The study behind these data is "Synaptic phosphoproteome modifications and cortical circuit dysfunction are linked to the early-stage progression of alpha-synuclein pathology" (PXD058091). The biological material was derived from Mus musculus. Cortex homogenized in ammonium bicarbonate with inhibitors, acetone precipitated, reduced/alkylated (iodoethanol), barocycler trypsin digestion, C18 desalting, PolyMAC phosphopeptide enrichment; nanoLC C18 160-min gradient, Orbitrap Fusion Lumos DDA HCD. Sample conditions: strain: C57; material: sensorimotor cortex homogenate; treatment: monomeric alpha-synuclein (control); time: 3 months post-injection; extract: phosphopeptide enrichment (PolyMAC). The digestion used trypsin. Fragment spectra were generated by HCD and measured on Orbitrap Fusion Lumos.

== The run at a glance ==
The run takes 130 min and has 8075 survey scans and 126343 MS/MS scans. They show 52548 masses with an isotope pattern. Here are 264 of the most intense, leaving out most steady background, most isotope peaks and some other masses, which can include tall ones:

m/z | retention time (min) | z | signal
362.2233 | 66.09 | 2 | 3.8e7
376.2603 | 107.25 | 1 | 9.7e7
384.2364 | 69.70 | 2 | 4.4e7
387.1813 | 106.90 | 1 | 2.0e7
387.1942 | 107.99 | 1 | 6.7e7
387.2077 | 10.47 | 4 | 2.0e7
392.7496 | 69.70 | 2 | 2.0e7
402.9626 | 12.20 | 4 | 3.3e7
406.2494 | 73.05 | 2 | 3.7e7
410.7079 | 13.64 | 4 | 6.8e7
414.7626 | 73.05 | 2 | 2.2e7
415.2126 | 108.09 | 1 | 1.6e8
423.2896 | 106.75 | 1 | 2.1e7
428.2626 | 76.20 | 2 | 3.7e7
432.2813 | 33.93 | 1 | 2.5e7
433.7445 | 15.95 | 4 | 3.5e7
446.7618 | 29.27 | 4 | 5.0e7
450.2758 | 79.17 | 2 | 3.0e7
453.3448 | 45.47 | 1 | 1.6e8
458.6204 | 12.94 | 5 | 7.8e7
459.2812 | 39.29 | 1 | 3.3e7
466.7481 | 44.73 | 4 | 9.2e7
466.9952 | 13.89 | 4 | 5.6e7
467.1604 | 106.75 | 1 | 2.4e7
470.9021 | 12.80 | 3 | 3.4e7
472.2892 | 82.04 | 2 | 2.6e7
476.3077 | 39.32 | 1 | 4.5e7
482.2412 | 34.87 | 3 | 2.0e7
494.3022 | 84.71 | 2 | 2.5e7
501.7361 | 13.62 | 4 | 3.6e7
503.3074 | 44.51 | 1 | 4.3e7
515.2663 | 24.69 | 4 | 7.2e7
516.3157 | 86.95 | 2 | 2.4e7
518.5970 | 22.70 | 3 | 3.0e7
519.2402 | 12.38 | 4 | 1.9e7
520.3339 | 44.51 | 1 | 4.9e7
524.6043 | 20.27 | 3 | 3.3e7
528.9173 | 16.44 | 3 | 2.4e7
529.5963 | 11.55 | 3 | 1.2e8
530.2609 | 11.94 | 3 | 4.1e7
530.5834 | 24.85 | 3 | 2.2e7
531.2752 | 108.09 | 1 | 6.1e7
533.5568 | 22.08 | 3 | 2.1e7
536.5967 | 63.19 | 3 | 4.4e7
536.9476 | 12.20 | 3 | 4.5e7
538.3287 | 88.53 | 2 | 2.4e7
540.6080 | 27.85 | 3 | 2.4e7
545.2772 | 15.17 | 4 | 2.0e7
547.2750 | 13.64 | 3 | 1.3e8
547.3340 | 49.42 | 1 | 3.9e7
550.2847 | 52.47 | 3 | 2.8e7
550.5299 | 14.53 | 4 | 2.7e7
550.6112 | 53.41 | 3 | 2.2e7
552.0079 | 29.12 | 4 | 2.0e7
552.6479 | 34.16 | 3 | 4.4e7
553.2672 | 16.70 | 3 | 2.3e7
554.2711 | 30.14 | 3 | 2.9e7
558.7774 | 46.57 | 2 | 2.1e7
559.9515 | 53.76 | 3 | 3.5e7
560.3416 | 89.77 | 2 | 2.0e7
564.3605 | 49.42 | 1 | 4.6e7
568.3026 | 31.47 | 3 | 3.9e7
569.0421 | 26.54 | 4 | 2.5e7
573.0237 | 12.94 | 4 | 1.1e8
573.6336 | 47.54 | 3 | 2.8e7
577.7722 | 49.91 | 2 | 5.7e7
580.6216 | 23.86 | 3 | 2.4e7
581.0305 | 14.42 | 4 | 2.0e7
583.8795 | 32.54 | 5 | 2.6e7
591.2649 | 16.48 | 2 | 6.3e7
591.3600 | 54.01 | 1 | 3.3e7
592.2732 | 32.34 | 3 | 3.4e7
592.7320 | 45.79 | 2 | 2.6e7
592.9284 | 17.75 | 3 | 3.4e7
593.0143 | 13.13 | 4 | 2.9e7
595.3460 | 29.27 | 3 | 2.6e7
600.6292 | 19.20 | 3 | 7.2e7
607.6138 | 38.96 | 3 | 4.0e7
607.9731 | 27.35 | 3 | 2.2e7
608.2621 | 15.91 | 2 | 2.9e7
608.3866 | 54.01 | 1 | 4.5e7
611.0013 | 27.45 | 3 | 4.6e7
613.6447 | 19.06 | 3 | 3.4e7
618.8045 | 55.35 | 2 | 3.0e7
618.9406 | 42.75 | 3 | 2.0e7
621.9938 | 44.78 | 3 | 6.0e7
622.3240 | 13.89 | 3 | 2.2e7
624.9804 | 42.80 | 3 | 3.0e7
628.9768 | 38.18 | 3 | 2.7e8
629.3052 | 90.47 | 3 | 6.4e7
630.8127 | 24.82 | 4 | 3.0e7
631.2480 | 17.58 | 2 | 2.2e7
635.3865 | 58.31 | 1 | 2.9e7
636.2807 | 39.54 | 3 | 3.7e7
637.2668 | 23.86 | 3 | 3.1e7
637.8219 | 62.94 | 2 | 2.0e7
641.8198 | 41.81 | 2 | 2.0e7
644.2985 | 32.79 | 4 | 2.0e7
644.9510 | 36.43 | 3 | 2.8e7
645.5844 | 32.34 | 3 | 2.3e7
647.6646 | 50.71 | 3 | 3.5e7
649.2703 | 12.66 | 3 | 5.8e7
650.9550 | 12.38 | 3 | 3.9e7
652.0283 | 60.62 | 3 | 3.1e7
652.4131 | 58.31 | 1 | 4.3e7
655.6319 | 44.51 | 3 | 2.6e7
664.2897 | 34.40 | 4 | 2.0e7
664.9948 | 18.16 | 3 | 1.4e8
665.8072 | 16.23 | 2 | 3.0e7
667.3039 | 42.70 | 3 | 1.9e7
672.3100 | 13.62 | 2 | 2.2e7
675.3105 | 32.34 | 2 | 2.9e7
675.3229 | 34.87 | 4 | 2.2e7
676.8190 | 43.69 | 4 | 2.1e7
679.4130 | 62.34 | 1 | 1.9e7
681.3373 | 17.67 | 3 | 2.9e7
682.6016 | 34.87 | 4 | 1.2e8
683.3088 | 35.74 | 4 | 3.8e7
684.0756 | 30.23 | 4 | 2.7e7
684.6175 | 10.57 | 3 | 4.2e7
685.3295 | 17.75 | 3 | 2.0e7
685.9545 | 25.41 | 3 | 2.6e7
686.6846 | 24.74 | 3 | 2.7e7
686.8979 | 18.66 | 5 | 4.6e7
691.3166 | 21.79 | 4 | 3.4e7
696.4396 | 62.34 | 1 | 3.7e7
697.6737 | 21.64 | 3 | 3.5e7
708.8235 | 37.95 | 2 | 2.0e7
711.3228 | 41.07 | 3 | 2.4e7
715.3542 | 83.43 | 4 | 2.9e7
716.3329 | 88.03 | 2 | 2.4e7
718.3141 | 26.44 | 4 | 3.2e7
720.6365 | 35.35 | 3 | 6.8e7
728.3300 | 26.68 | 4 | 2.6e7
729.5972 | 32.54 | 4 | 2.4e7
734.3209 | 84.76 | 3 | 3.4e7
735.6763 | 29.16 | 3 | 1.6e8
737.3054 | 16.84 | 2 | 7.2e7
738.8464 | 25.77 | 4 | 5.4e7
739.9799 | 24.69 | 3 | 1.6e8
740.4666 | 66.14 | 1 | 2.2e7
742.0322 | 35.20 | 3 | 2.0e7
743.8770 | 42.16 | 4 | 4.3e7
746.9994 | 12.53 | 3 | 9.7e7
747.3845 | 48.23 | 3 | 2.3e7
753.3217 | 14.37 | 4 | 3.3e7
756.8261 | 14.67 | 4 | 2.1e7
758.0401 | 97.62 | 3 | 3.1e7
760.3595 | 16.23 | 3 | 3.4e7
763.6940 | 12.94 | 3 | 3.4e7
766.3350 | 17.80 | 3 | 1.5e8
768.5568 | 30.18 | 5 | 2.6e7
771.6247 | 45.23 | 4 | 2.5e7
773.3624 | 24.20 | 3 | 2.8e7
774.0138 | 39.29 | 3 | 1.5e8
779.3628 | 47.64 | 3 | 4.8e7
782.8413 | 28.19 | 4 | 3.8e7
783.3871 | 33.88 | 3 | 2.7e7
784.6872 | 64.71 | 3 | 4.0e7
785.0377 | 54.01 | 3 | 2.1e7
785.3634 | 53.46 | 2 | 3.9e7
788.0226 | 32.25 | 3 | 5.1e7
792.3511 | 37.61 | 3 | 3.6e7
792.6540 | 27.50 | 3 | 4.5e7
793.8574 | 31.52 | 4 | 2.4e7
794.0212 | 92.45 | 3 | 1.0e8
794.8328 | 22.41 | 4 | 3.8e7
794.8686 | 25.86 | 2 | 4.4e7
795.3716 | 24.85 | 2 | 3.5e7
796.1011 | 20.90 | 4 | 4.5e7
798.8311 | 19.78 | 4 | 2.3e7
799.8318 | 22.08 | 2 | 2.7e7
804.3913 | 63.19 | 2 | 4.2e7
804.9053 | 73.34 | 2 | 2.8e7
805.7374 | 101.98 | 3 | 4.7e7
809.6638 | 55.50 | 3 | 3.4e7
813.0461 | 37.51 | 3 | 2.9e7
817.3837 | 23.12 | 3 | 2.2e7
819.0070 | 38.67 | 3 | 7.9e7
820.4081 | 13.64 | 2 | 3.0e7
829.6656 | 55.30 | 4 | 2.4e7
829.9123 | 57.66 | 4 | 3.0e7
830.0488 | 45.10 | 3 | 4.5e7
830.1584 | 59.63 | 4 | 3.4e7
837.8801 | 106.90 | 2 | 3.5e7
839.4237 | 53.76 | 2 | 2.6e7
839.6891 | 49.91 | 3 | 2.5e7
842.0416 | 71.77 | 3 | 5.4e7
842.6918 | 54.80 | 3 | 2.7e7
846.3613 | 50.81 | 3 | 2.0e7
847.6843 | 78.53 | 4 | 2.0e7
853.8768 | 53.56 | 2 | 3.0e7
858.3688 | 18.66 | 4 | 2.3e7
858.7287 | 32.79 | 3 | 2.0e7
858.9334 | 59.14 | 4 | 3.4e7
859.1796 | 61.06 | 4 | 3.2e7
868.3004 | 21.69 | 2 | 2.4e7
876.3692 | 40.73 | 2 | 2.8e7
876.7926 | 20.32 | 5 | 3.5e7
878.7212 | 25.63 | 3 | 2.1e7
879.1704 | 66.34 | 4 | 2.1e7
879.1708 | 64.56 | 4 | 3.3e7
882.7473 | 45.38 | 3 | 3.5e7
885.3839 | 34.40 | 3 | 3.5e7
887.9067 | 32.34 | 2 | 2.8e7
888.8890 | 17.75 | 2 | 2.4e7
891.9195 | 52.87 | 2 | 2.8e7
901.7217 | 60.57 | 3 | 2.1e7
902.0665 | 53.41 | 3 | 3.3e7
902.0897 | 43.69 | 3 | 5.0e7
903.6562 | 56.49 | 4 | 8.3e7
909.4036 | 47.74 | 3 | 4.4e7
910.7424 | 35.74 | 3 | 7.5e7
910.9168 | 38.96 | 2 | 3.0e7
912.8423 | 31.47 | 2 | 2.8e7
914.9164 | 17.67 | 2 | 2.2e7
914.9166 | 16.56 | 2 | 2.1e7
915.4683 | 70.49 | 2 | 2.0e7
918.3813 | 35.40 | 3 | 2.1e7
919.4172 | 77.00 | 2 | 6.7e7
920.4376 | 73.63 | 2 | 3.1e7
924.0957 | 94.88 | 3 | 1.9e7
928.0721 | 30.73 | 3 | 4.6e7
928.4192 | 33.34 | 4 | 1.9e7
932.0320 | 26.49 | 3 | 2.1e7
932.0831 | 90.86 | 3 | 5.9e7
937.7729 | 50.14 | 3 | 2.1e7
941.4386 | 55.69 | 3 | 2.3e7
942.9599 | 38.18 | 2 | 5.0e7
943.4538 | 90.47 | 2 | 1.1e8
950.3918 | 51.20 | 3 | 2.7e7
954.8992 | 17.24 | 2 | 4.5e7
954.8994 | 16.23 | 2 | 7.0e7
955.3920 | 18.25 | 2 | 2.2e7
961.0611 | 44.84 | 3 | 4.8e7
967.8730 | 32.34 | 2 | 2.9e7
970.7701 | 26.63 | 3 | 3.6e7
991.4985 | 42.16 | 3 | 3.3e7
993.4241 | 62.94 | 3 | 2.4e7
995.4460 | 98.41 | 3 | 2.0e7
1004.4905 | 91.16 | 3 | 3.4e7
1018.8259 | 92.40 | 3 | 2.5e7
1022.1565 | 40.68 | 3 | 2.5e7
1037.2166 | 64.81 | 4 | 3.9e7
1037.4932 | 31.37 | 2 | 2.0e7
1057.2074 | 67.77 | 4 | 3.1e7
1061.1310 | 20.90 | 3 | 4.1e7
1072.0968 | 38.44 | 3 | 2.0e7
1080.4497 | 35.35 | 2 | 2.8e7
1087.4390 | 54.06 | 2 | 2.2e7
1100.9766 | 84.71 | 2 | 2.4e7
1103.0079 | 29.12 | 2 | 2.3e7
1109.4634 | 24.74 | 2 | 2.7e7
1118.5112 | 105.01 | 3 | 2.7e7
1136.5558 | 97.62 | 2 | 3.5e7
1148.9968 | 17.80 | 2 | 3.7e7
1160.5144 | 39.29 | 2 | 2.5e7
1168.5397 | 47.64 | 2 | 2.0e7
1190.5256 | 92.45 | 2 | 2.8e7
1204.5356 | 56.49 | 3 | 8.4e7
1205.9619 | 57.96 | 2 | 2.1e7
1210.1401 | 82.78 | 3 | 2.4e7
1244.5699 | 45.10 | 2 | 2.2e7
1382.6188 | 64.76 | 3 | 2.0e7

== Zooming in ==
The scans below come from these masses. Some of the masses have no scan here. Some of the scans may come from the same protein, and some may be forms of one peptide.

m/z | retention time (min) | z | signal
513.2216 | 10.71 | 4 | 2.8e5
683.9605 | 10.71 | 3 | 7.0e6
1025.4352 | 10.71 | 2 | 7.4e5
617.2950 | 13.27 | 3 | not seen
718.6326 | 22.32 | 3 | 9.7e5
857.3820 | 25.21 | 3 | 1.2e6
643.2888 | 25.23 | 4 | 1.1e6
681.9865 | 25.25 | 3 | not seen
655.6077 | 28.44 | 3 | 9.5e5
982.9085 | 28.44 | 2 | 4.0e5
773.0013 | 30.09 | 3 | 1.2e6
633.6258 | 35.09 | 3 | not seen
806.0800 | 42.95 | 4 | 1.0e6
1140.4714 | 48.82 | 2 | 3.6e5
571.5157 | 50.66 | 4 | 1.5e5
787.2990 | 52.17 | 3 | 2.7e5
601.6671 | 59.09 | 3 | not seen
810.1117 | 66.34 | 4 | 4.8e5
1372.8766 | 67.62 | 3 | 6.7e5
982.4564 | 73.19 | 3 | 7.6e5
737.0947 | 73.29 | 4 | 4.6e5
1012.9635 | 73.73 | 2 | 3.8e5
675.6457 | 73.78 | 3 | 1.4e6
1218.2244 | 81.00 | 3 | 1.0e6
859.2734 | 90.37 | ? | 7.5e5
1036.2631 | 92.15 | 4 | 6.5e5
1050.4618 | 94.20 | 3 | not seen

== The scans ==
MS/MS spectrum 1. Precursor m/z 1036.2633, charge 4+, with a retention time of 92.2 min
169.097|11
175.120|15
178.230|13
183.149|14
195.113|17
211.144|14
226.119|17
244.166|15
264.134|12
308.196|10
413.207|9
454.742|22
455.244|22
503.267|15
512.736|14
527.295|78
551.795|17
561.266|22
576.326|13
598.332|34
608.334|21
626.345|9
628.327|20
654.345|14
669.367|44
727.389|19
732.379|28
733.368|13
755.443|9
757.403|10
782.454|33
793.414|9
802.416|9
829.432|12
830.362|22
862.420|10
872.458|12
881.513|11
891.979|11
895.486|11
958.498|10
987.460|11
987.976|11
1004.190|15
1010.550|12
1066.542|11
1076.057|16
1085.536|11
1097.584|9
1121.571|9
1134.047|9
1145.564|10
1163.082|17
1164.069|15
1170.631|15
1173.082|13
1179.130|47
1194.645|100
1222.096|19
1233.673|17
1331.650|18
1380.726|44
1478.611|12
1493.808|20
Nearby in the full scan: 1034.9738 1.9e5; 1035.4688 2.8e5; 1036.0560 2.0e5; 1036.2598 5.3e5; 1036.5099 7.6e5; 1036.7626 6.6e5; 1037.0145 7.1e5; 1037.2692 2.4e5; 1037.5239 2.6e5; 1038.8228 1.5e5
Potential peptides: {"SS(+79.97)PPRPQPPPPLLGTVSSPSSS(+79.97)PTHLWPSEVIAAPPSAR": "25%", "SS(+79.97)PPRPQPPPPLLGTVSSPSS(+79.97)SPTHLWPSEVIAAPPSAR": "20%", "SS(+79.97)PPRPQPPPPLLGTVSSPS(+79.97)SSPTHLWPSEVIAAPPSAR": "15%", "SS(+79.97)PPRPQPPPPLLGTVSS(+79.97)PSSSPTHLWPSEVIAAPPSAR": "10%"}
Localization is not certain.
Source protein: Protein FAM117B (Fam117b, Q3U3E2), if the peptide is right
Ion assignments under the best match: y1 at 175.120, y5 at 527.295, y6 at 598.332, y7 at 669.367, y8 at 782.454, y9 at 881.513, y10 at 1010.550, y11 at 1097.584, y12 at 1194.645, y13 at 1380.726, y14 at 1493.808, y20++ at 1085.536, y21++ at 1134.047, b7 at 830.362, b9++ at 512.736, b10++ at 561.266, b12 at 1331.650, y4-NH3 at 413.207, b7-H3PO4 at 732.379, b8-H3PO4 at 829.432, b12-H3PO4 at 1233.673, int(AP) at 169.097, int(PL-CO) at 183.149, int(PP) at 195.113, int(PL) at 211.144, int(PQ) at 226.119, int(PPL) at 308.196, int(PPRPQ) at 576.326

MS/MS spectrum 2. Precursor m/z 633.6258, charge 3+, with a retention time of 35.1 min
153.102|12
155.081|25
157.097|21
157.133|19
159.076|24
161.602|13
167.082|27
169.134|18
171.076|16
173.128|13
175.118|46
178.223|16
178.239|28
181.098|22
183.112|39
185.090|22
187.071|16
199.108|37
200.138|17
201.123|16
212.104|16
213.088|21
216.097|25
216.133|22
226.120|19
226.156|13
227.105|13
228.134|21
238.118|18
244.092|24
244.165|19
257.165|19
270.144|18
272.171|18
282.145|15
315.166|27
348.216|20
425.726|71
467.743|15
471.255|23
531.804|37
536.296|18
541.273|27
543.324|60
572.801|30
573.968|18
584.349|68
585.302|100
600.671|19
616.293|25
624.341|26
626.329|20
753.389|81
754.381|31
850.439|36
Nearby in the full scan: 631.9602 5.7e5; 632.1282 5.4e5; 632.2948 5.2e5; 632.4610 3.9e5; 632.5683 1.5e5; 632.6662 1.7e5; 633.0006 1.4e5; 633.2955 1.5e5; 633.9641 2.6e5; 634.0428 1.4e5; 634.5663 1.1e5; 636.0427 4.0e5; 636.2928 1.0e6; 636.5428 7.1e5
Potential peptides: {"GEGVSQVGPGT(+79.97)PPAPESPR": "55%", "GEGVS(+79.97)QVGPGTPPAPESPR": "35%"}
Localization is not certain.
Source protein: 182 kDa tankyrase-1-binding protein (Tnks1bp1, P58871)
Ion assignments under the best match: y1 at 175.118, y2 at 272.171, y5 at 585.302, y7 at 753.389, y8 at 850.439, y8++ at 425.726, b2 at 187.071, b3 at 244.092, a2 at 159.076, a3 at 216.097, int(GPG) at 212.104, int(VSQ) at 315.166

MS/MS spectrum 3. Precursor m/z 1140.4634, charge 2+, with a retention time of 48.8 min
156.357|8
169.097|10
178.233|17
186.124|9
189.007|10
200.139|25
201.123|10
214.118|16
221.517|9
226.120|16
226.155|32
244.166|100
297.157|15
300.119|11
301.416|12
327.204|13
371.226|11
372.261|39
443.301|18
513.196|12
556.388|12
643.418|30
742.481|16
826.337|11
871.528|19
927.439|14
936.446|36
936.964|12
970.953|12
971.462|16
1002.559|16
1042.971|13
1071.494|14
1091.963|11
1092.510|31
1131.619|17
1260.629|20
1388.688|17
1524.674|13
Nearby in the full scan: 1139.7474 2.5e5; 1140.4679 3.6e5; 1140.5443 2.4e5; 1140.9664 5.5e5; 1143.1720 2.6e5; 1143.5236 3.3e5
Potential peptides: {"SGS(+79.97)PSDNS(+79.97)GAEEMEVSLAKPK": "60%", "SGSPS(+79.97)DNS(+79.97)GAEEMEVSLAKPK": "25%", "S(+79.97)GSPSDNS(+79.97)GAEEMEVSLAKPK": "5%"}
Localization is not certain.
Source protein: RAC-alpha serine/threonine-protein kinase (Akt1, P31750)
Ion assignments under the best match: y2 at 244.166, y3 at 372.261, y4 at 443.301, y5 at 556.388, y6 at 643.418, y7 at 742.481, y8 at 871.528, y9 at 1002.559, y10 at 1131.619, y11 at 1260.629, y13 at 1388.688, y2-H2O at 226.155, b6-H3PO4 at 513.196, int(AK) at 200.139, int(SL) at 201.123, int(PSD) at 300.119

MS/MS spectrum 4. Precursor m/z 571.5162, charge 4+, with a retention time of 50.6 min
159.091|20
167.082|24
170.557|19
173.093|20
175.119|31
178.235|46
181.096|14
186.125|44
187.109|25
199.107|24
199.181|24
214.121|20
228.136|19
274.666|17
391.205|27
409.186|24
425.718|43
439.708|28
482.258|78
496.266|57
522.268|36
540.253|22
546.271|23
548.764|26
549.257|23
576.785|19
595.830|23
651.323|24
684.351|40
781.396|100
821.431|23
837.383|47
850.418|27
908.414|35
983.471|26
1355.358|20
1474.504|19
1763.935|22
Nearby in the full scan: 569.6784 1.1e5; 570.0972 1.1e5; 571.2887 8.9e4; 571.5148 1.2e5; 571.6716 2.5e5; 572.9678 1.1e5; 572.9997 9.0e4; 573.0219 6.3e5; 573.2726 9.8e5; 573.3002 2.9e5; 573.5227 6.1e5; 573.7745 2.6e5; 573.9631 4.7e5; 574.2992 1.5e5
Potential peptides: {"DVGHLEEGASGGLLS(+79.97)PSTPHSR": "90%"}
Source protein: 182 kDa tankyrase-1-binding protein (Tnks1bp1, P58871)
Ion assignments: y1 at 175.119, y4 at 496.266, y6 at 684.351, y7 at 781.396, y7++ at 391.205, b4 at 409.186, b5 at 522.268, b6 at 651.323, b8 at 837.383, b9 at 908.414, y8-H3PO4 at 850.418, y8-H3PO4++ at 425.718, y9-H3PO4++ at 482.258, y12-H3PO4++ at 595.830, a2 at 187.109, int(TP) at 199.107, int(GGL) at 228.136

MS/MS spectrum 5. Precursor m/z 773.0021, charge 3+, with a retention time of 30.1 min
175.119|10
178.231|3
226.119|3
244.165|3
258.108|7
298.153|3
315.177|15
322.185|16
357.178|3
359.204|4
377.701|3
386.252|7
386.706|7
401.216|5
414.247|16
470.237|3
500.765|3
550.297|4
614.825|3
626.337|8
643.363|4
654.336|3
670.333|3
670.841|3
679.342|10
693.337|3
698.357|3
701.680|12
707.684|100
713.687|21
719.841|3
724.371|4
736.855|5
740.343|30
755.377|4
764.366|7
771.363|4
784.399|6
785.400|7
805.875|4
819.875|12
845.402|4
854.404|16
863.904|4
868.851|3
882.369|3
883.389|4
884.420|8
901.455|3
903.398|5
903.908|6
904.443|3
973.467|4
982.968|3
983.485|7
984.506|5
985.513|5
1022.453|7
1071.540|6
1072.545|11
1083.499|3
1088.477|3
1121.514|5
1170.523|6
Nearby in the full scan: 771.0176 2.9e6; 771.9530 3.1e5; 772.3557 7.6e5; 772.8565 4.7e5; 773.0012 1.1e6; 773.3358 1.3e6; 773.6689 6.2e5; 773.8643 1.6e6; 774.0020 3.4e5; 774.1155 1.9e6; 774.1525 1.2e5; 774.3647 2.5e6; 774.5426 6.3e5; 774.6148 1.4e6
Potential peptides: {"ASRVPS(+79.97)S(+79.97)DEEVVEEPQSRR": "99%"}
Source protein: 182 kDa tankyrase-1-binding protein (Tnks1bp1, P58871)
Ion assignments: y1 at 175.119, y5 at 643.363, y5++ at 322.185, y6++ at 386.706, y7 at 901.455, y8++ at 500.765, y9++ at 550.297, y10++ at 614.825, y11++ at 679.342, y12++ at 736.855, b3 at 315.177, b4 at 414.247, y5-NH3 at 626.337, y6-NH3 at 755.377, y6-H2O++ at 377.701, y7-NH3 at 884.420, y8-NH3 at 983.485, y11-H2O++ at 670.333, y13-H3PO4++ at 771.363, y15-H3PO4++ at 903.398, b3-NH3 at 298.153, a4 at 386.252, precursor-H3PO4+++ at 740.343, y11-H2O++ isotope at 670.841, y15-H3PO4++ isotope at 903.908

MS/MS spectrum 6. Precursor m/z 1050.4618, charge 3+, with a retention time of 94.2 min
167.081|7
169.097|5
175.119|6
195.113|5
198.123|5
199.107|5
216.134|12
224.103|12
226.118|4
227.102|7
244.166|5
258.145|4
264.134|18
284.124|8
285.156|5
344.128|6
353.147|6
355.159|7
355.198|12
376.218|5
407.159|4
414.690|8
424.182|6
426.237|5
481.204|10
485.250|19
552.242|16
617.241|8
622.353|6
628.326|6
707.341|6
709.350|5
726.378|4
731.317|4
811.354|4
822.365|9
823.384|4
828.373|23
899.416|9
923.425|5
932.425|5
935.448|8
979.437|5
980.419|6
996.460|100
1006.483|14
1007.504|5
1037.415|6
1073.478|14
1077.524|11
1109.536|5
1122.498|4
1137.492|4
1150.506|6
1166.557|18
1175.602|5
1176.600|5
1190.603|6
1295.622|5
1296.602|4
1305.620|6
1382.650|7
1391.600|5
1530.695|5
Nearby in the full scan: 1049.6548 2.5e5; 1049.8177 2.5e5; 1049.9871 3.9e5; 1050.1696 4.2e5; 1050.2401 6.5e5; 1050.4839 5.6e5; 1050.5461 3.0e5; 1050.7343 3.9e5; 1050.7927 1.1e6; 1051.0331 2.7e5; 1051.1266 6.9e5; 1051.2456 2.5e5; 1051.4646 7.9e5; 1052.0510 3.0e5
Potential peptides: {"AGS(+79.97)PGEAPEKPPFC(+57.02)DFSEGLPAPMDFYR": "90%"}
Source protein: Pleckstrin homology domain-containing family M member 2 (Plekhm2, Q80TQ5)
Ion assignments: y1 at 175.119, y3 at 485.250, y5 at 731.317, y6 at 828.373, y6++ at 414.690, y7 at 899.416, y8 at 996.460, y9 at 1109.536, y10 at 1166.557, y11 at 1295.622, y12 at 1382.650, y18++ at 1073.478, y6-NH3 at 811.354, y8-NH3 at 979.437, b6-H3PO4 at 481.204, b7-H3PO4 at 552.242, int(AP) at 169.097, int(PP) at 195.113, int(PE-CO) at 199.107, int(PE) at 227.102, int(EK) at 258.145, int(PGE) at 284.124, int(PMD) at 344.128, int(PGEA) at 355.159, int(PEK) at 355.198, int(APEK) at 426.237, int(PPFC(+57.02)D) at 617.241

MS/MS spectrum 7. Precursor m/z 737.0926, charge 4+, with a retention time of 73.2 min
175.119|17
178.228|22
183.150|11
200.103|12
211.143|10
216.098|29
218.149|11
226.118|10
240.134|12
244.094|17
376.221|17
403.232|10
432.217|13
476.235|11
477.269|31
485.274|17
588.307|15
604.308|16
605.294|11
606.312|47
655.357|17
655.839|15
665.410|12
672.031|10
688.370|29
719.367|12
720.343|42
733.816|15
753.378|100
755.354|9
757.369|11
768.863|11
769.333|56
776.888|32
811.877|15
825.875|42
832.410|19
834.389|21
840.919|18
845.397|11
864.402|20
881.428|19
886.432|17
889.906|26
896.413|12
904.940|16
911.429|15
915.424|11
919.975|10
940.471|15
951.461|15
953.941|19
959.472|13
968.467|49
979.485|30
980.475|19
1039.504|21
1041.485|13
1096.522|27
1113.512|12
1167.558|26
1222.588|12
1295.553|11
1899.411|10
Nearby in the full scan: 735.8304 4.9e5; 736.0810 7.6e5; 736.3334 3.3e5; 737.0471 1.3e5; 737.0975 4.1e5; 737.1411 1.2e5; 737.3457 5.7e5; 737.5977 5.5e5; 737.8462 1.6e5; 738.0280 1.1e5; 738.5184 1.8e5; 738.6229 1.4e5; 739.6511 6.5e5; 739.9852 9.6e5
Potential peptides: {"DQKLS(+79.97)ELDDRADALQAGASQFETSAAK": "99%"}
Source protein: Vesicle-associated membrane protein 2 (Vamp2, P63044) (or a close relative)
Ion assignments: y2 at 218.149, y4 at 376.221, y5 at 477.269, y6 at 606.312, y7 at 753.378, y8 at 881.428, y9 at 968.467, y10 at 1039.504, y11 at 1096.522, y12 at 1167.558, b2 at 244.094, b4 at 485.274, b12++ at 733.816, b13++ at 769.333, b14++ at 825.875, b15++ at 889.906, b17++ at 953.941, y6-H2O at 588.307, y8-NH3 at 864.402, y8-H2O++ at 432.217, b13-H3PO4++ at 720.343, b14-H3PO4++ at 776.888, b15-H3PO4++ at 840.919, b17-H3PO4++ at 904.940, b18-H3PO4++ at 940.471, a2 at 216.098, int(QA) at 200.103

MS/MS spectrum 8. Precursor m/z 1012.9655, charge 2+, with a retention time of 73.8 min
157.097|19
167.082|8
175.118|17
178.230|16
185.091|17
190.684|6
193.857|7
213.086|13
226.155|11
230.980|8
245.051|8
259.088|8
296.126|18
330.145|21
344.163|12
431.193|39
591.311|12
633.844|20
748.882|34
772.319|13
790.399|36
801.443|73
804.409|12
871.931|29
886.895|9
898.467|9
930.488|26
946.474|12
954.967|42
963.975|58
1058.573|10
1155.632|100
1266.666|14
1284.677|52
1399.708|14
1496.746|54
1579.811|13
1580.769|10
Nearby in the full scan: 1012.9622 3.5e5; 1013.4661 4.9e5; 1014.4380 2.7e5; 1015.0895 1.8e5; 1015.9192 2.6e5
Potential peptides: {"SPYT(+79.97)PDEPKEPIWVMR": "99%"}
Source protein: Amyloid-beta A4 precursor protein-binding family A member 1 (Apba1, B2RUJ5)
Ion assignments: y1 at 175.118, y4 at 591.311, y6 at 801.443, y7 at 930.488, y8 at 1058.573, y9 at 1155.632, y10 at 1284.677, y11 at 1399.708, y12 at 1496.746, y12++ at 748.882, b2 at 185.091, y10-H2O at 1266.666, y10-H2O++ at 633.844, y13-H3PO4 at 1579.811, y13-H3PO4++ at 790.399, y14-H3PO4++ at 871.931, b2-H2O at 167.082, b3-H2O at 330.145, b4-H3PO4 at 431.193, b7-H3PO4 at 772.319, a2 at 157.097, precursor-H3PO4++ at 963.975, int(PD) at 213.086, int(PK) at 226.155

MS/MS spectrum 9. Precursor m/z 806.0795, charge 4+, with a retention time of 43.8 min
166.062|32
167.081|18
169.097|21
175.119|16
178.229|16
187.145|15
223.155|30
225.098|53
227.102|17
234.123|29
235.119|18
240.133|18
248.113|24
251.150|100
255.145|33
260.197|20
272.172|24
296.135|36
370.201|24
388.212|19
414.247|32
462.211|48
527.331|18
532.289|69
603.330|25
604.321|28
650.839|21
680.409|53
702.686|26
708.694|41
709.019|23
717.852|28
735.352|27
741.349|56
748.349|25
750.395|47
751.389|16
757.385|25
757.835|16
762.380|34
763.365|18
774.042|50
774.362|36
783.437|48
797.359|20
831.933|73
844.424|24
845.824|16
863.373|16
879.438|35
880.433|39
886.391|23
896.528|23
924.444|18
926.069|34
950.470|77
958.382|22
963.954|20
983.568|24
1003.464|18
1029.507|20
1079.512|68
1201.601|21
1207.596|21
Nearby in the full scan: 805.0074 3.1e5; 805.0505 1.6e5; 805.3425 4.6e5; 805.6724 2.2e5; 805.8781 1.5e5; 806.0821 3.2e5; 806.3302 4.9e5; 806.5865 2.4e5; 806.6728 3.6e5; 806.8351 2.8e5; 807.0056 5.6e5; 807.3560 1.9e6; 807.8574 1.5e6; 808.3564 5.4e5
Potential peptides: {"LHHYDERSDGES(+79.97)DS(+79.97)PEKEAEFAPYPR": "35%", "LHHYDERS(+79.97)DGESDS(+79.97)PEKEAEFAPYPR": "30%", "LHHYDERS(+79.97)DGES(+79.97)DSPEKEAEFAPYPR": "10%", "LHHY(+79.97)DERSDGESDS(+79.97)PEKEAEFAPYPR": "5%"}
Localization is not certain.
Source protein: Amyloid-beta A4 precursor protein-binding family A member 1 (Apba1, B2RUJ5)
Ion assignments under the best match: y1 at 175.119, y2 at 272.172, y4 at 532.289, y5 at 603.330, y6 at 750.395, y7 at 879.438, y8 at 950.470, y9 at 1079.512, b2 at 251.150, b3 at 388.212, y2-NH3 at 255.145, b3-H2O at 370.201, a2 at 223.155

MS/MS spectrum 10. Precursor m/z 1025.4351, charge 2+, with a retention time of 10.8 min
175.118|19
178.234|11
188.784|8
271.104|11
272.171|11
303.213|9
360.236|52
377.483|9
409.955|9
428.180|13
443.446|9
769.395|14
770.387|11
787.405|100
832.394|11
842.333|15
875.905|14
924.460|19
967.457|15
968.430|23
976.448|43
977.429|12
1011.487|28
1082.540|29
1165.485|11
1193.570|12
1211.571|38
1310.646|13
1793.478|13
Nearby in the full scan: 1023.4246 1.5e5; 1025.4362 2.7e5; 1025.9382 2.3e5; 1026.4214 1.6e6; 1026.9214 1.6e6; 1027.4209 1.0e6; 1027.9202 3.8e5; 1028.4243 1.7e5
Potential peptides: {"SNS(+79.97)QENVEASHPSQDGKR": "95%"}
Source protein: Amyloid-beta A4 precursor protein-binding family A member 1 (Apba1, B2RUJ5)
Ion assignments: y1 at 175.118, y2 at 303.213, y3 at 360.236, y7 at 787.405, y8 at 924.460, y9 at 1011.487, y10 at 1082.540, y11 at 1211.571, y12 at 1310.646, y7-H2O at 769.395, y7-NH3 at 770.387, y11-H2O at 1193.570, y15-H2O++ at 832.394, y16-H3PO4++ at 875.905, b3-H3PO4 at 271.104, b11-H3PO4 at 1165.485, precursor-H3PO4++ at 976.448, int(PSQD) at 428.180

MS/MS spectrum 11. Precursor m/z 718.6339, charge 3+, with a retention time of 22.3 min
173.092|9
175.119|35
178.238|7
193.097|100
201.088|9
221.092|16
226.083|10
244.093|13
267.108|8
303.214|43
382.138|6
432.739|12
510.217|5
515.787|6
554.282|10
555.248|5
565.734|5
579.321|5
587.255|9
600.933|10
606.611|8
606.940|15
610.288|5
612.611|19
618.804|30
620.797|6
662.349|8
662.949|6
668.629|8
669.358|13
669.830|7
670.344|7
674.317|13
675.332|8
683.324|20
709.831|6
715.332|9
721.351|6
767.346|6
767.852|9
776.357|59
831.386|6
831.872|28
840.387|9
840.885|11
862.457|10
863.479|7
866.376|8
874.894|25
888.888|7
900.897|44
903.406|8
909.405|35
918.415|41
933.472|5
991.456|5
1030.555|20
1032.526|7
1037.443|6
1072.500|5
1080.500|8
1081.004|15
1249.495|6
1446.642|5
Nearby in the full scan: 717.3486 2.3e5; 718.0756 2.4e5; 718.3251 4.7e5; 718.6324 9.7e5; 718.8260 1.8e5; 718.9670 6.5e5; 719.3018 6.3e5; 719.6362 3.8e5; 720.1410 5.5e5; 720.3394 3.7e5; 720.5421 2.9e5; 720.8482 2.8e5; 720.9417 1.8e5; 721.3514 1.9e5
Potential peptides: {"GYSS(+79.97)QDAEEQDREFEKR": "95%"}
Source protein: 182 kDa tankyrase-1-binding protein (Tnks1bp1, P58871)
Ion assignments: y1 at 175.119, y2 at 303.214, y4 at 579.321, y6++ at 432.739, y8++ at 554.282, y9++ at 618.804, y10++ at 683.324, y12++ at 776.357, y13++ at 840.387, b2 at 221.092, y9-NH3++ at 610.288, y10-H2O++ at 674.317, y11-H2O++ at 709.831, y12-H2O++ at 767.346, y13-H2O++ at 831.386, y13-NH3++ at 831.872, y14-H3PO4++ at 874.894, y15-H3PO4++ at 918.415, a2 at 193.097, int(AE-CO) at 173.092, int(AE) at 201.088, int(QD) at 244.093, y12-H2O++ isotope at 767.852, y13++ isotope at 840.885

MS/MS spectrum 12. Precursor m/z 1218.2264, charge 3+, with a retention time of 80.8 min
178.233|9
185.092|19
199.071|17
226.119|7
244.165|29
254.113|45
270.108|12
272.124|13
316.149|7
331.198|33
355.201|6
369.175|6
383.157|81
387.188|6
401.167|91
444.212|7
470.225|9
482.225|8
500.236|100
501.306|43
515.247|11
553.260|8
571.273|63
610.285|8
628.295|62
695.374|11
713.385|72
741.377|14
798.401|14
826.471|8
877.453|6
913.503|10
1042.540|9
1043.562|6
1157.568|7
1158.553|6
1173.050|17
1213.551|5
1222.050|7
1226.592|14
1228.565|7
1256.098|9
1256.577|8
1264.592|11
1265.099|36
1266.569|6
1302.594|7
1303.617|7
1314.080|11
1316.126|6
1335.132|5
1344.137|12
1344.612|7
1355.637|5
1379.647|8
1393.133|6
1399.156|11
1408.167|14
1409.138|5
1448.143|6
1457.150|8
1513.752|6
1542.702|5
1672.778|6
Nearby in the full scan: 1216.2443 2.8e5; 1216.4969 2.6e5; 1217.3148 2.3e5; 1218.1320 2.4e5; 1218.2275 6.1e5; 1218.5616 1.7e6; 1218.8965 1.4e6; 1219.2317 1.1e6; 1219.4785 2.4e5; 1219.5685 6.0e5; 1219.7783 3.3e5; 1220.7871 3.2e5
Potential peptides: {"(+42.01)-AASEVAGLGAGTPSPSESSALC(+57.02)ASKS(+79.97)DESLPDGLSPK": "70%", "(+42.01)-AASEVAGLGAGTPSPSESSALC(+57.02)AS(+79.97)KSDESLPDGLSPK": "10%", "(+42.01)-AASEVAGLGAGTPS(+79.97)PSESSALC(+57.02)ASKSDESLPDGLSPK": "5%"}
Localization is not certain.
Source protein: RING finger protein 214 (Rnf214, Q8BFU3)
Ion assignments under the best match: y2 at 244.165, y3 at 331.198, y5 at 501.306, y7 at 713.385, y8 at 826.471, y9 at 913.503, y10 at 1042.540, y11 at 1157.568, b2 at 185.092, b3 at 272.124, b4 at 401.167, b5 at 500.236, b6 at 571.273, b7 at 628.295, b8 at 741.377, b9 at 798.401, y7-H2O at 695.374, y12-H3PO4 at 1226.592, y16-H3PO4 at 1672.778, y25-H3PO4++ at 1264.592, y29-NH3++ at 1448.143, b3-H2O at 254.113, b4-H2O at 383.157, b5-H2O at 482.225, b6-H2O at 553.260, b7-H2O at 610.285, int(PDG) at 270.108, int(SEV) at 316.149, int(GLSP) at 355.201, int(PSPS) at 369.175, int(ASEV) at 387.188, int(PDGLS) at 470.225

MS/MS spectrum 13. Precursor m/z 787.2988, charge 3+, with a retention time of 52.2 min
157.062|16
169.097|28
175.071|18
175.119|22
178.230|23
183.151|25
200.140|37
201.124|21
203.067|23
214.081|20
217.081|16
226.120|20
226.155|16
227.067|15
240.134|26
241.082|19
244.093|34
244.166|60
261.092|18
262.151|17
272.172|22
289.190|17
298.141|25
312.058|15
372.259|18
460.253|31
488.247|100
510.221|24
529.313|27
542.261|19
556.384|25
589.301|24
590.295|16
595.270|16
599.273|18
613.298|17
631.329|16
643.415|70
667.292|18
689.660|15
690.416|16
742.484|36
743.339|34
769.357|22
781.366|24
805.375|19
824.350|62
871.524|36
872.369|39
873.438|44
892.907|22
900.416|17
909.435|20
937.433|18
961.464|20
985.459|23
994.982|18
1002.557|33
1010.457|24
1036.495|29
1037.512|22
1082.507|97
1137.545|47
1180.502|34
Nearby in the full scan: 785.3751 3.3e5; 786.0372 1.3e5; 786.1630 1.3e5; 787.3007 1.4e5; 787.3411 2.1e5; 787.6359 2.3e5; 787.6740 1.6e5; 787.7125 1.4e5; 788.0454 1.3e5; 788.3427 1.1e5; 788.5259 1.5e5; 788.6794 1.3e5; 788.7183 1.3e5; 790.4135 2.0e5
Potential peptides: {"SGS(+79.97)PS(+79.97)DNS(+79.97)GAEEMEVSLAKPK": "65%", "S(+79.97)GSPS(+79.97)DNS(+79.97)GAEEMEVSLAKPK": "15%"}
Localization is not certain.
Source protein: RAC-alpha serine/threonine-protein kinase (Akt1, P31750)
Ion assignments under the best match: y2 at 244.166, y3 at 372.259, y5 at 556.384, y6 at 643.415, y7 at 742.484, y8 at 871.524, y9 at 1002.557, y16++ at 892.907, b3 at 312.058, y2-H2O at 226.155, y14-H2O++ at 769.357, b3-H3PO4 at 214.081

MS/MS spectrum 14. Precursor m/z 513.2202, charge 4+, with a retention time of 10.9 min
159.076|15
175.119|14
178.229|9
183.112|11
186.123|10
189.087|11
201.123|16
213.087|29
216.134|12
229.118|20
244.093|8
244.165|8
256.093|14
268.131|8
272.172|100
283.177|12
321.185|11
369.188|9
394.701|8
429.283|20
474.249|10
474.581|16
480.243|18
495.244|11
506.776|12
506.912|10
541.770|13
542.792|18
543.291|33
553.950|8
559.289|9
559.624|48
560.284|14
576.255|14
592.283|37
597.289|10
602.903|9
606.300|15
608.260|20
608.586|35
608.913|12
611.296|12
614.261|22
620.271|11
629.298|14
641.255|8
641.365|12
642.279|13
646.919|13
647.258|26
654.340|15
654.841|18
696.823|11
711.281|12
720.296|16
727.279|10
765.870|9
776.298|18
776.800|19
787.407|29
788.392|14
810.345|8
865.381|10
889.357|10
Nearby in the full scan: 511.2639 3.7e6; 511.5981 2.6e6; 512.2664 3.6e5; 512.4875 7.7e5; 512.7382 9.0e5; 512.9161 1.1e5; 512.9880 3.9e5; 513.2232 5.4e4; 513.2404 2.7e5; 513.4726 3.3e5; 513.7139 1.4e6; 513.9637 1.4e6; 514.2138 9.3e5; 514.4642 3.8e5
Potential peptides: {"S(+79.97)NSQENVEASHPSQDGKR": "40%", "SNS(+79.97)QENVEASHPSQDGKR": "20%"}
Localization is not certain.
Source protein: Amyloid-beta A4 precursor protein-binding family A member 1 (Apba1, B2RUJ5), if the peptide is right
Ion assignments under the best match: y1 at 175.119, y7 at 787.407, y10++ at 541.770, y11++ at 606.300, y11-H2O++ at 597.289

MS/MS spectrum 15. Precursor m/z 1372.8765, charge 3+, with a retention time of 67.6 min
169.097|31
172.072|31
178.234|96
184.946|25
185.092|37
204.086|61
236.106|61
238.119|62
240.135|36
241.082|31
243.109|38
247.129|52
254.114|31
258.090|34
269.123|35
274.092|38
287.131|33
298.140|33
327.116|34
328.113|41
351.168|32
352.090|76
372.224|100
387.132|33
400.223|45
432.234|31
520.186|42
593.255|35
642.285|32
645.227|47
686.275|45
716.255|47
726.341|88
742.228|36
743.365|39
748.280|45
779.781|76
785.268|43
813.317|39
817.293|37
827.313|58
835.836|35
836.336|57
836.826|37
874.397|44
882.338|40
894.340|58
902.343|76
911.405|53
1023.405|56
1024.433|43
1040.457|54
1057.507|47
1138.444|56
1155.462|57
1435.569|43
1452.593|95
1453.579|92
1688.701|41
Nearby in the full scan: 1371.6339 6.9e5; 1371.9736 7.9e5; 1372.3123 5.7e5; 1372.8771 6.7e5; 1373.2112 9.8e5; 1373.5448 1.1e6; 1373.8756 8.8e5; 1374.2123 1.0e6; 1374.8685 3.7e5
Potential peptides: {"AASGITNQMSIDELS(+79.97)PC(+57.02)EEEAPSS(+79.97)PAEDEHNQNGNLD": "65%", "AASGITNQMSIDELS(+79.97)PC(+57.02)EEEAPS(+79.97)SPAEDEHNQNGNLD": "15%", "AASGITNQMS(+79.97)IDELSPC(+57.02)EEEAPSS(+79.97)PAEDEHNQNGNLD": "5%"}
Localization is not certain.
Source protein: Dual specificity calcium/calmodulin-dependent 3',5'-cyclic nucleotide phosphodiesterase 1B (Pde1b, Q01065)
Ion assignments under the best match: y2 at 247.129, y8 at 911.405, y9 at 1040.457, y10 at 1155.462, y13 at 1452.593, y16++ at 902.343, b4 at 287.131, b5 at 400.223, b8 at 743.365, b9 at 874.397, y6-H2O at 642.285, y9-NH3 at 1023.405, y10-NH3 at 1138.444, y13-NH3 at 1435.569, b4-H2O at 269.123, b8-NH3 at 726.341, b11-NH3 at 1057.507, a5 at 372.224, int(EAP) at 298.140, int(PSS(+79.97)) at 352.090, int(PC(+57.02)E) at 387.132, int(PC(+57.02)EEEA) at 716.255

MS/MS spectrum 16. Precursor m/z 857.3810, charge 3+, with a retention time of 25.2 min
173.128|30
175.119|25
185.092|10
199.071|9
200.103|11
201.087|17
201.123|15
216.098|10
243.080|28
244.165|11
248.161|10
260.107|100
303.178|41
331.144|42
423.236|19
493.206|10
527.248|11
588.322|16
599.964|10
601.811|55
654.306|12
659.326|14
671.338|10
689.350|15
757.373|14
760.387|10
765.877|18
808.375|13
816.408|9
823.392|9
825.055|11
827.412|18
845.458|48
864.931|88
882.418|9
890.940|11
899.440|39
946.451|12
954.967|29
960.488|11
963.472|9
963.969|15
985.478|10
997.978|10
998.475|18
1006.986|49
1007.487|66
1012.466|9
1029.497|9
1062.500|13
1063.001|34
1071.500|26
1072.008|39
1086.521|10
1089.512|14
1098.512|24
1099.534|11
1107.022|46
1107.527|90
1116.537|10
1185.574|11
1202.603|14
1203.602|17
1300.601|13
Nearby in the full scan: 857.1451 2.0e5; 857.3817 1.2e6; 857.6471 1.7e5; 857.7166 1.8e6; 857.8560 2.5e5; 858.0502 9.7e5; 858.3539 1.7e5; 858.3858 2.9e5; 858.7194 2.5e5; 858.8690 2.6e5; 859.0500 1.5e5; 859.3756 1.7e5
Potential peptides: {"MQAESQS(+79.97)PTNVDLEDKEREQR": "99%"}
Source protein: 182 kDa tankyrase-1-binding protein (Tnks1bp1, P58871)
Ion assignments: y1 at 175.119, y2 at 303.178, y4 at 588.322, y6 at 845.458, y6++ at 423.236, y7 at 960.488, y9 at 1202.603, y9++ at 601.811, y10++ at 659.326, y12++ at 765.877, y13++ at 816.408, y14++ at 864.931, y16++ at 1012.466, b2 at 260.107, b3 at 331.144, y12-NH3++ at 757.373, y15-H3PO4++ at 899.440, y16-H3PO4++ at 963.472, y17-H3PO4++ at 1006.986, y19-H3PO4++ at 1107.022, b2-NH3 at 243.080, int(QA) at 200.103, int(AE) at 201.087, int(SQ) at 216.098, int(PTNVD) at 527.248, y16-H3PO4++ isotope at 963.969, y17-H3PO4++ isotope at 1007.487, y19-H3PO4++ isotope at 1107.527, y9 isotope at 1203.602

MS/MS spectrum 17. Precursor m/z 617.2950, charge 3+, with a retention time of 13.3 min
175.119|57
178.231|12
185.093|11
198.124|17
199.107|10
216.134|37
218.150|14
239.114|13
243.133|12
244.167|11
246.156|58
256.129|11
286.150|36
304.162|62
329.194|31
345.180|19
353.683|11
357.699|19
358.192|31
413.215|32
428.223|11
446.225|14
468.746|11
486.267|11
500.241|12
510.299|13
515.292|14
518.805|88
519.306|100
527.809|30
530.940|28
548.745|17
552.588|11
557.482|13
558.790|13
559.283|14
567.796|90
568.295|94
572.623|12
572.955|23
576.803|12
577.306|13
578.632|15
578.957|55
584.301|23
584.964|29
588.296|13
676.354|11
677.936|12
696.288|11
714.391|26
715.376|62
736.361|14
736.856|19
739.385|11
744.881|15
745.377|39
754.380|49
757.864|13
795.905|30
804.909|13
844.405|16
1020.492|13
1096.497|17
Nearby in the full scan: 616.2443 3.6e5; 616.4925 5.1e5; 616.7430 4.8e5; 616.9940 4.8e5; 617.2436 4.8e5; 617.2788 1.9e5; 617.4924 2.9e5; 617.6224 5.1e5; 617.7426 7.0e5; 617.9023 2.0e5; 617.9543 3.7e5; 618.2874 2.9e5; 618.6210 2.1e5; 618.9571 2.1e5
Potential peptides: {"(-17.03)-QEKVSAQC(+57.02)LSEIEM(+15.99)AK": "90%"}
Source protein: Flotillin-1 (Flot1, O08917)
Ion assignments: y2 at 218.150, y5++ at 304.162, y6 at 736.361, y8++ at 468.746, y9 at 1096.497, y9++ at 548.745, b3++ at 185.093, b7 at 754.380

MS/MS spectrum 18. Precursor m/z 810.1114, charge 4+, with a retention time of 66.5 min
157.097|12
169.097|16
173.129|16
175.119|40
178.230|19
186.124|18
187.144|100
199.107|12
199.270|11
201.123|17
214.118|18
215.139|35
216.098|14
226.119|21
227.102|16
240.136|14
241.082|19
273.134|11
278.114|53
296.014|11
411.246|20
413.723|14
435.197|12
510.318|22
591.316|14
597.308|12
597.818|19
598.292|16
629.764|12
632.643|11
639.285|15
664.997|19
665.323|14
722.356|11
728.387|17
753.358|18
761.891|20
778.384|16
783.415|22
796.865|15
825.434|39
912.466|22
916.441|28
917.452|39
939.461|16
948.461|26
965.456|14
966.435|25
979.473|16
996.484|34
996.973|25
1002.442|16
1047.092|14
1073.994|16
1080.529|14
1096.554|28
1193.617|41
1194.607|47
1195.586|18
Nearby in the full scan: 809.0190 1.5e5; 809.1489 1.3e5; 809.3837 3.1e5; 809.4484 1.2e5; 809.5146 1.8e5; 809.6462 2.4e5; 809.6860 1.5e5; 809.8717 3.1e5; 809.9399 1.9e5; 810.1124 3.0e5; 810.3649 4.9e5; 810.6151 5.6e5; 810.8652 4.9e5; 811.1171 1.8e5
Potential peptides: {"TLYNVEEEDNTPSTHFS(+79.97)PPSSPSMVVHR": "45%", "TLYNVEEEDNTPS(+79.97)THFSPPSSPSMVVHR": "20%", "TLYNVEEEDNT(+79.97)PSTHFSPPSSPSMVVHR": "10%", "TLYNVEEEDNTPST(+79.97)HFSPPSSPSMVVHR": "10%"}
Localization is not certain.
Source protein: Metabotropic glutamate receptor 1 (Grm1, P97772)
Ion assignments under the best match: y1 at 175.119, y3 at 411.246, y4 at 510.318, y6 at 728.387, y7 at 825.434, y8 at 912.466, y10 at 1096.554, y11 at 1193.617, y11++ at 597.308, b2 at 215.139, b5 at 591.316, y17-H3PO4++ at 916.441, a2 at 187.144

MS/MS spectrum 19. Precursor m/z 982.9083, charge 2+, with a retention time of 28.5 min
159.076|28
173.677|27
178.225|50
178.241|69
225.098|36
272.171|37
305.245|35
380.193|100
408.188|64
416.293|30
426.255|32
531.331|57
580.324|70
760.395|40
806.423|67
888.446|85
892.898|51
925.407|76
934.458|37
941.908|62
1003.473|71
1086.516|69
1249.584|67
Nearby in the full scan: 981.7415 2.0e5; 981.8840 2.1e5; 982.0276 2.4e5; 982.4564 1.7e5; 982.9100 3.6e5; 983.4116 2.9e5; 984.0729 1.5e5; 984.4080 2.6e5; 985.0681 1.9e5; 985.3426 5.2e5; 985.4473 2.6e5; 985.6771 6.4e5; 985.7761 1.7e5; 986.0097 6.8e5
Potential peptides: {"QNS(+79.97)LEYM(+15.99)DQNDDRLK": "80%", "QNSLEY(+79.97)M(+15.99)DQNDDRLK": "10%"}
Localization is not certain.
Source protein: Hepatic and glial cell adhesion molecule (Hepacam, Q640R3)
Ion assignments under the best match: y3 at 416.293, y4 at 531.331, y6 at 760.395, y7 at 888.446, y8 at 1003.473, y9-CH4SO at 1086.516, b2-H2O at 225.098

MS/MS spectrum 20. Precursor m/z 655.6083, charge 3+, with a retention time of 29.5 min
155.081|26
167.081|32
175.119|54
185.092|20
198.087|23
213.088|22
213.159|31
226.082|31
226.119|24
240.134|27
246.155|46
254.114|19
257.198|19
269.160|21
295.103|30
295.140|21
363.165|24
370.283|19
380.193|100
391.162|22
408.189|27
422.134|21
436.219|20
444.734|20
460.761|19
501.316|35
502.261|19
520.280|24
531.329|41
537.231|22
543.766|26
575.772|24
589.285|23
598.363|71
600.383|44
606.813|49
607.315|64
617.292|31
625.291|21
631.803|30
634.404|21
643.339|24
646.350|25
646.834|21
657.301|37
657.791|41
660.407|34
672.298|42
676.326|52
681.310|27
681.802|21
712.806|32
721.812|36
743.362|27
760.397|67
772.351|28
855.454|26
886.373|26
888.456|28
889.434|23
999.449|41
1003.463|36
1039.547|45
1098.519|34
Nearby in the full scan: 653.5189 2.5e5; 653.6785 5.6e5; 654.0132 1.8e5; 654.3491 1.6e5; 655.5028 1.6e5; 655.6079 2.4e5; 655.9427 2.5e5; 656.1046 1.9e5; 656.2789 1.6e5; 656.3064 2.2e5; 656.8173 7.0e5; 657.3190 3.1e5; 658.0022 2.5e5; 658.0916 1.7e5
Potential peptides: {"QNS(+79.97)LEYM(+15.99)DQNDDRLK": "98%"}
Source protein: Hepatic and glial cell adhesion molecule (Hepacam, Q640R3)
Ion assignments: y4 at 531.329, y5 at 646.350, y6 at 760.397, y7 at 888.456, y7++ at 444.734, y8 at 1003.463, y9++ at 575.772, y10++ at 657.301, y11++ at 721.812, y6-NH3 at 743.362, y7-NH3++ at 436.219, y9-CH4SO++ at 543.766, y11-H2O++ at 712.806, b2-NH3 at 226.082

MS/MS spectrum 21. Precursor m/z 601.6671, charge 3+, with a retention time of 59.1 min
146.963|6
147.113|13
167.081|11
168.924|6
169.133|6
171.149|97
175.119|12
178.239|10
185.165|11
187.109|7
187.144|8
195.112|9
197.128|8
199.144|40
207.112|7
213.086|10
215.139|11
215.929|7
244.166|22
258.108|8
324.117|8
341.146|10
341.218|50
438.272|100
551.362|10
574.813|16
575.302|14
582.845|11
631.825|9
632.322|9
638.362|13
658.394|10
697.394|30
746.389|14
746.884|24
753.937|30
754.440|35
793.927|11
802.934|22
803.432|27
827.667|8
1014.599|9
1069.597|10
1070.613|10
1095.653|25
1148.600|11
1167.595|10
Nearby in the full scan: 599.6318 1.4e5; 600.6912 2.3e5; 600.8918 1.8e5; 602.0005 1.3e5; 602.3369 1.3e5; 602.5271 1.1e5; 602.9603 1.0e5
Potential peptides: {"VVITQS(+79.97)PGKYVLPPPK": "99%"}
Source protein: Transmembrane protein 185A (Tmem185a, A2AF53)
Ion assignments: y1 at 147.113, y2 at 244.166, y3 at 341.218, y4 at 438.272, y5 at 551.362, y10 at 1095.653, y11++ at 631.825, y13++ at 746.389, y14++ at 802.934, b2 at 199.144, y11-H3PO4++ at 582.845, y13-H3PO4++ at 697.394, y14-H3PO4++ at 753.937, y14-H2O++ at 793.927, a2 at 171.149, int(IT-CO) at 187.144, int(PP) at 195.112, int(IT-H2O) at 197.128, int(IT) at 215.139, int(PGKYVL) at 658.394, y11++ isotope at 632.322, y13++ isotope at 746.884, y14-H3PO4++ isotope at 754.440, y14++ isotope at 803.432

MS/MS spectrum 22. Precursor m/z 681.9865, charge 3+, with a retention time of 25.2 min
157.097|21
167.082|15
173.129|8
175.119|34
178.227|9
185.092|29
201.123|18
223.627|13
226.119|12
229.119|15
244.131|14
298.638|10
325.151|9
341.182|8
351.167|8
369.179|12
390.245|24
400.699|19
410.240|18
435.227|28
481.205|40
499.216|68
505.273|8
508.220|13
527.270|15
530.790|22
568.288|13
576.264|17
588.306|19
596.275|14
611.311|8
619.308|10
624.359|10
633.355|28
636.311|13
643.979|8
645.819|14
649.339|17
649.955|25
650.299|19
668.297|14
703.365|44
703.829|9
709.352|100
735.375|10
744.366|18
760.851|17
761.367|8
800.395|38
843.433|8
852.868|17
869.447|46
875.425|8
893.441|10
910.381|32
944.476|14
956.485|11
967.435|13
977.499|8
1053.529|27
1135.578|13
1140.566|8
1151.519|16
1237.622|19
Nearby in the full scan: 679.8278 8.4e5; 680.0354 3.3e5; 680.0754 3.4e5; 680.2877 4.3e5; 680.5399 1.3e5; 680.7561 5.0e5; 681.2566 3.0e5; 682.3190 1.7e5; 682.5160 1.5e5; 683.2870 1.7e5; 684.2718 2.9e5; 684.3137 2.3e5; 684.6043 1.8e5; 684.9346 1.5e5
Potential peptides: {"SPPSGSQSLLEGIMT(+79.97)ASSSK": "25%", "SPPSGSQSLLEGIMTASSS(+79.97)K": "10%", "SPPSGSQSLLEGIMTAS(+79.97)SSK": "10%", "SPPSGSQSLLEGIMTASS(+79.97)SK": "10%"}
Localization is not certain.
Source protein: 182 kDa tankyrase-1-binding protein (Tnks1bp1, P58871), if the peptide is right
Ion assignments under the best match: y9++ at 481.205, b2 at 185.092, b4 at 369.179, b12 at 1140.566, y12-NH3++ at 650.299, b2-H2O at 167.082, b4-H2O at 351.167, a2 at 157.097, a4 at 341.182

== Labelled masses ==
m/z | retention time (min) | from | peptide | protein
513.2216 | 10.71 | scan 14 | S(+79.97)NSQENVEASHPSQDGKR (only a guess) | Apba1, if the peptide is right
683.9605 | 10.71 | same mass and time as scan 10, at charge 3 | SNS(+79.97)QENVEASHPSQDGKR | Apba1
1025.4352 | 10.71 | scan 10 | SNS(+79.97)QENVEASHPSQDGKR | Apba1
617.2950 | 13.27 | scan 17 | (-17.03)-QEKVSAQC(+57.02)LSEIEM(+15.99)AK | Flot1
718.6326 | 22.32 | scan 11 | GYSS(+79.97)QDAEEQDREFEKR | Tnks1bp1
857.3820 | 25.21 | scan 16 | MQAESQS(+79.97)PTNVDLEDKEREQR | Tnks1bp1
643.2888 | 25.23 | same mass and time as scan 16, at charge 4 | MQAESQS(+79.97)PTNVDLEDKEREQR | Tnks1bp1
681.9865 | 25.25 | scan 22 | SPPSGSQSLLEGIMT(+79.97)ASSSK (only a guess) | Tnks1bp1, if the peptide is right
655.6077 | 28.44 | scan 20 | QNS(+79.97)LEYM(+15.99)DQNDDRLK | Hepacam
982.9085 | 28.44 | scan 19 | QNS(+79.97)LEYM(+15.99)DQNDDRLK (site uncertain) | Hepacam
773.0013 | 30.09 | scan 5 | ASRVPS(+79.97)S(+79.97)DEEVVEEPQSRR | Tnks1bp1
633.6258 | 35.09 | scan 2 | GEGVSQVGPGT(+79.97)PPAPESPR (site uncertain) | Tnks1bp1
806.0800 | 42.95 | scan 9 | LHHYDERSDGES(+79.97)DS(+79.97)PEKEAEFAPYPR (site uncertain) | Apba1
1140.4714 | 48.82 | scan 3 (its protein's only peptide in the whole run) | SGS(+79.97)PSDNS(+79.97)GAEEMEVSLAKPK (site uncertain) | Akt1 (rests on one peptide)
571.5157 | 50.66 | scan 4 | DVGHLEEGASGGLLS(+79.97)PSTPHSR | Tnks1bp1
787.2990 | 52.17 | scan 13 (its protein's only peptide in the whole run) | SGS(+79.97)PS(+79.97)DNS(+79.97)GAEEMEVSLAKPK (site uncertain) | Akt1 (rests on one peptide)
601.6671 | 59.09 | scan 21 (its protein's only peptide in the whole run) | VVITQS(+79.97)PGKYVLPPPK | Tmem185a (rests on one peptide)
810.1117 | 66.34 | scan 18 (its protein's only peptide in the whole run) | TLYNVEEEDNTPSTHFS(+79.97)PPSSPSMVVHR (site uncertain) | Grm1 (rests on one peptide)
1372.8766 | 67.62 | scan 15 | AASGITNQMSIDELS(+79.97)PC(+57.02)EEEAPSS(+79.97)PAEDEHNQNGNLD (site uncertain) | Pde1b
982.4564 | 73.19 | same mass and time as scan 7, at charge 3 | DQKLS(+79.97)ELDDRADALQAGASQFETSAAK | Vamp2 (or a close relative)
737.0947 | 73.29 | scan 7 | DQKLS(+79.97)ELDDRADALQAGASQFETSAAK | Vamp2 (or a close relative)
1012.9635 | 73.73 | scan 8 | SPYT(+79.97)PDEPKEPIWVMR | Apba1
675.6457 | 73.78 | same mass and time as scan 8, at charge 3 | SPYT(+79.97)PDEPKEPIWVMR | Apba1
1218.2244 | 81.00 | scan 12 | (+42.01)-AASEVAGLGAGTPSPSESSALC(+57.02)ASKS(+79.97)DESLPDGLSPK (site uncertain) | Rnf214
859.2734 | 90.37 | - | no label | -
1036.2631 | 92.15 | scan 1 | SS(+79.97)PPRPQPPPPLLGTVSSPSSS(+79.97)PTHLWPSEVIAAPPSAR (only a guess) | Fam117b, if the peptide is right
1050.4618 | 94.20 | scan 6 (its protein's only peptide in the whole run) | AGS(+79.97)PGEAPEKPPFC(+57.02)DFSEGLPAPMDFYR | Plekhm2 (rests on one peptide)

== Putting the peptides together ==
- Scans 2, 4, 5, 11 and 16: 5 peptides of 182 kDa tankyrase-1-binding protein (Tnks1bp1, P58871). These scans cover residues 523-541, 909-925, 1008-1029, 1057-1077 and 1606-1624 of its 1720 residues. Scan 22 may belong here too.
- Scans 8, 9 and 10: 3 peptides of Amyloid-beta A4 precursor protein-binding family A member 1 (Apba1, B2RUJ5). These scans cover residues 239-264, 372-387 and 571-588 of its 842 residues. Scan 14 may belong here too.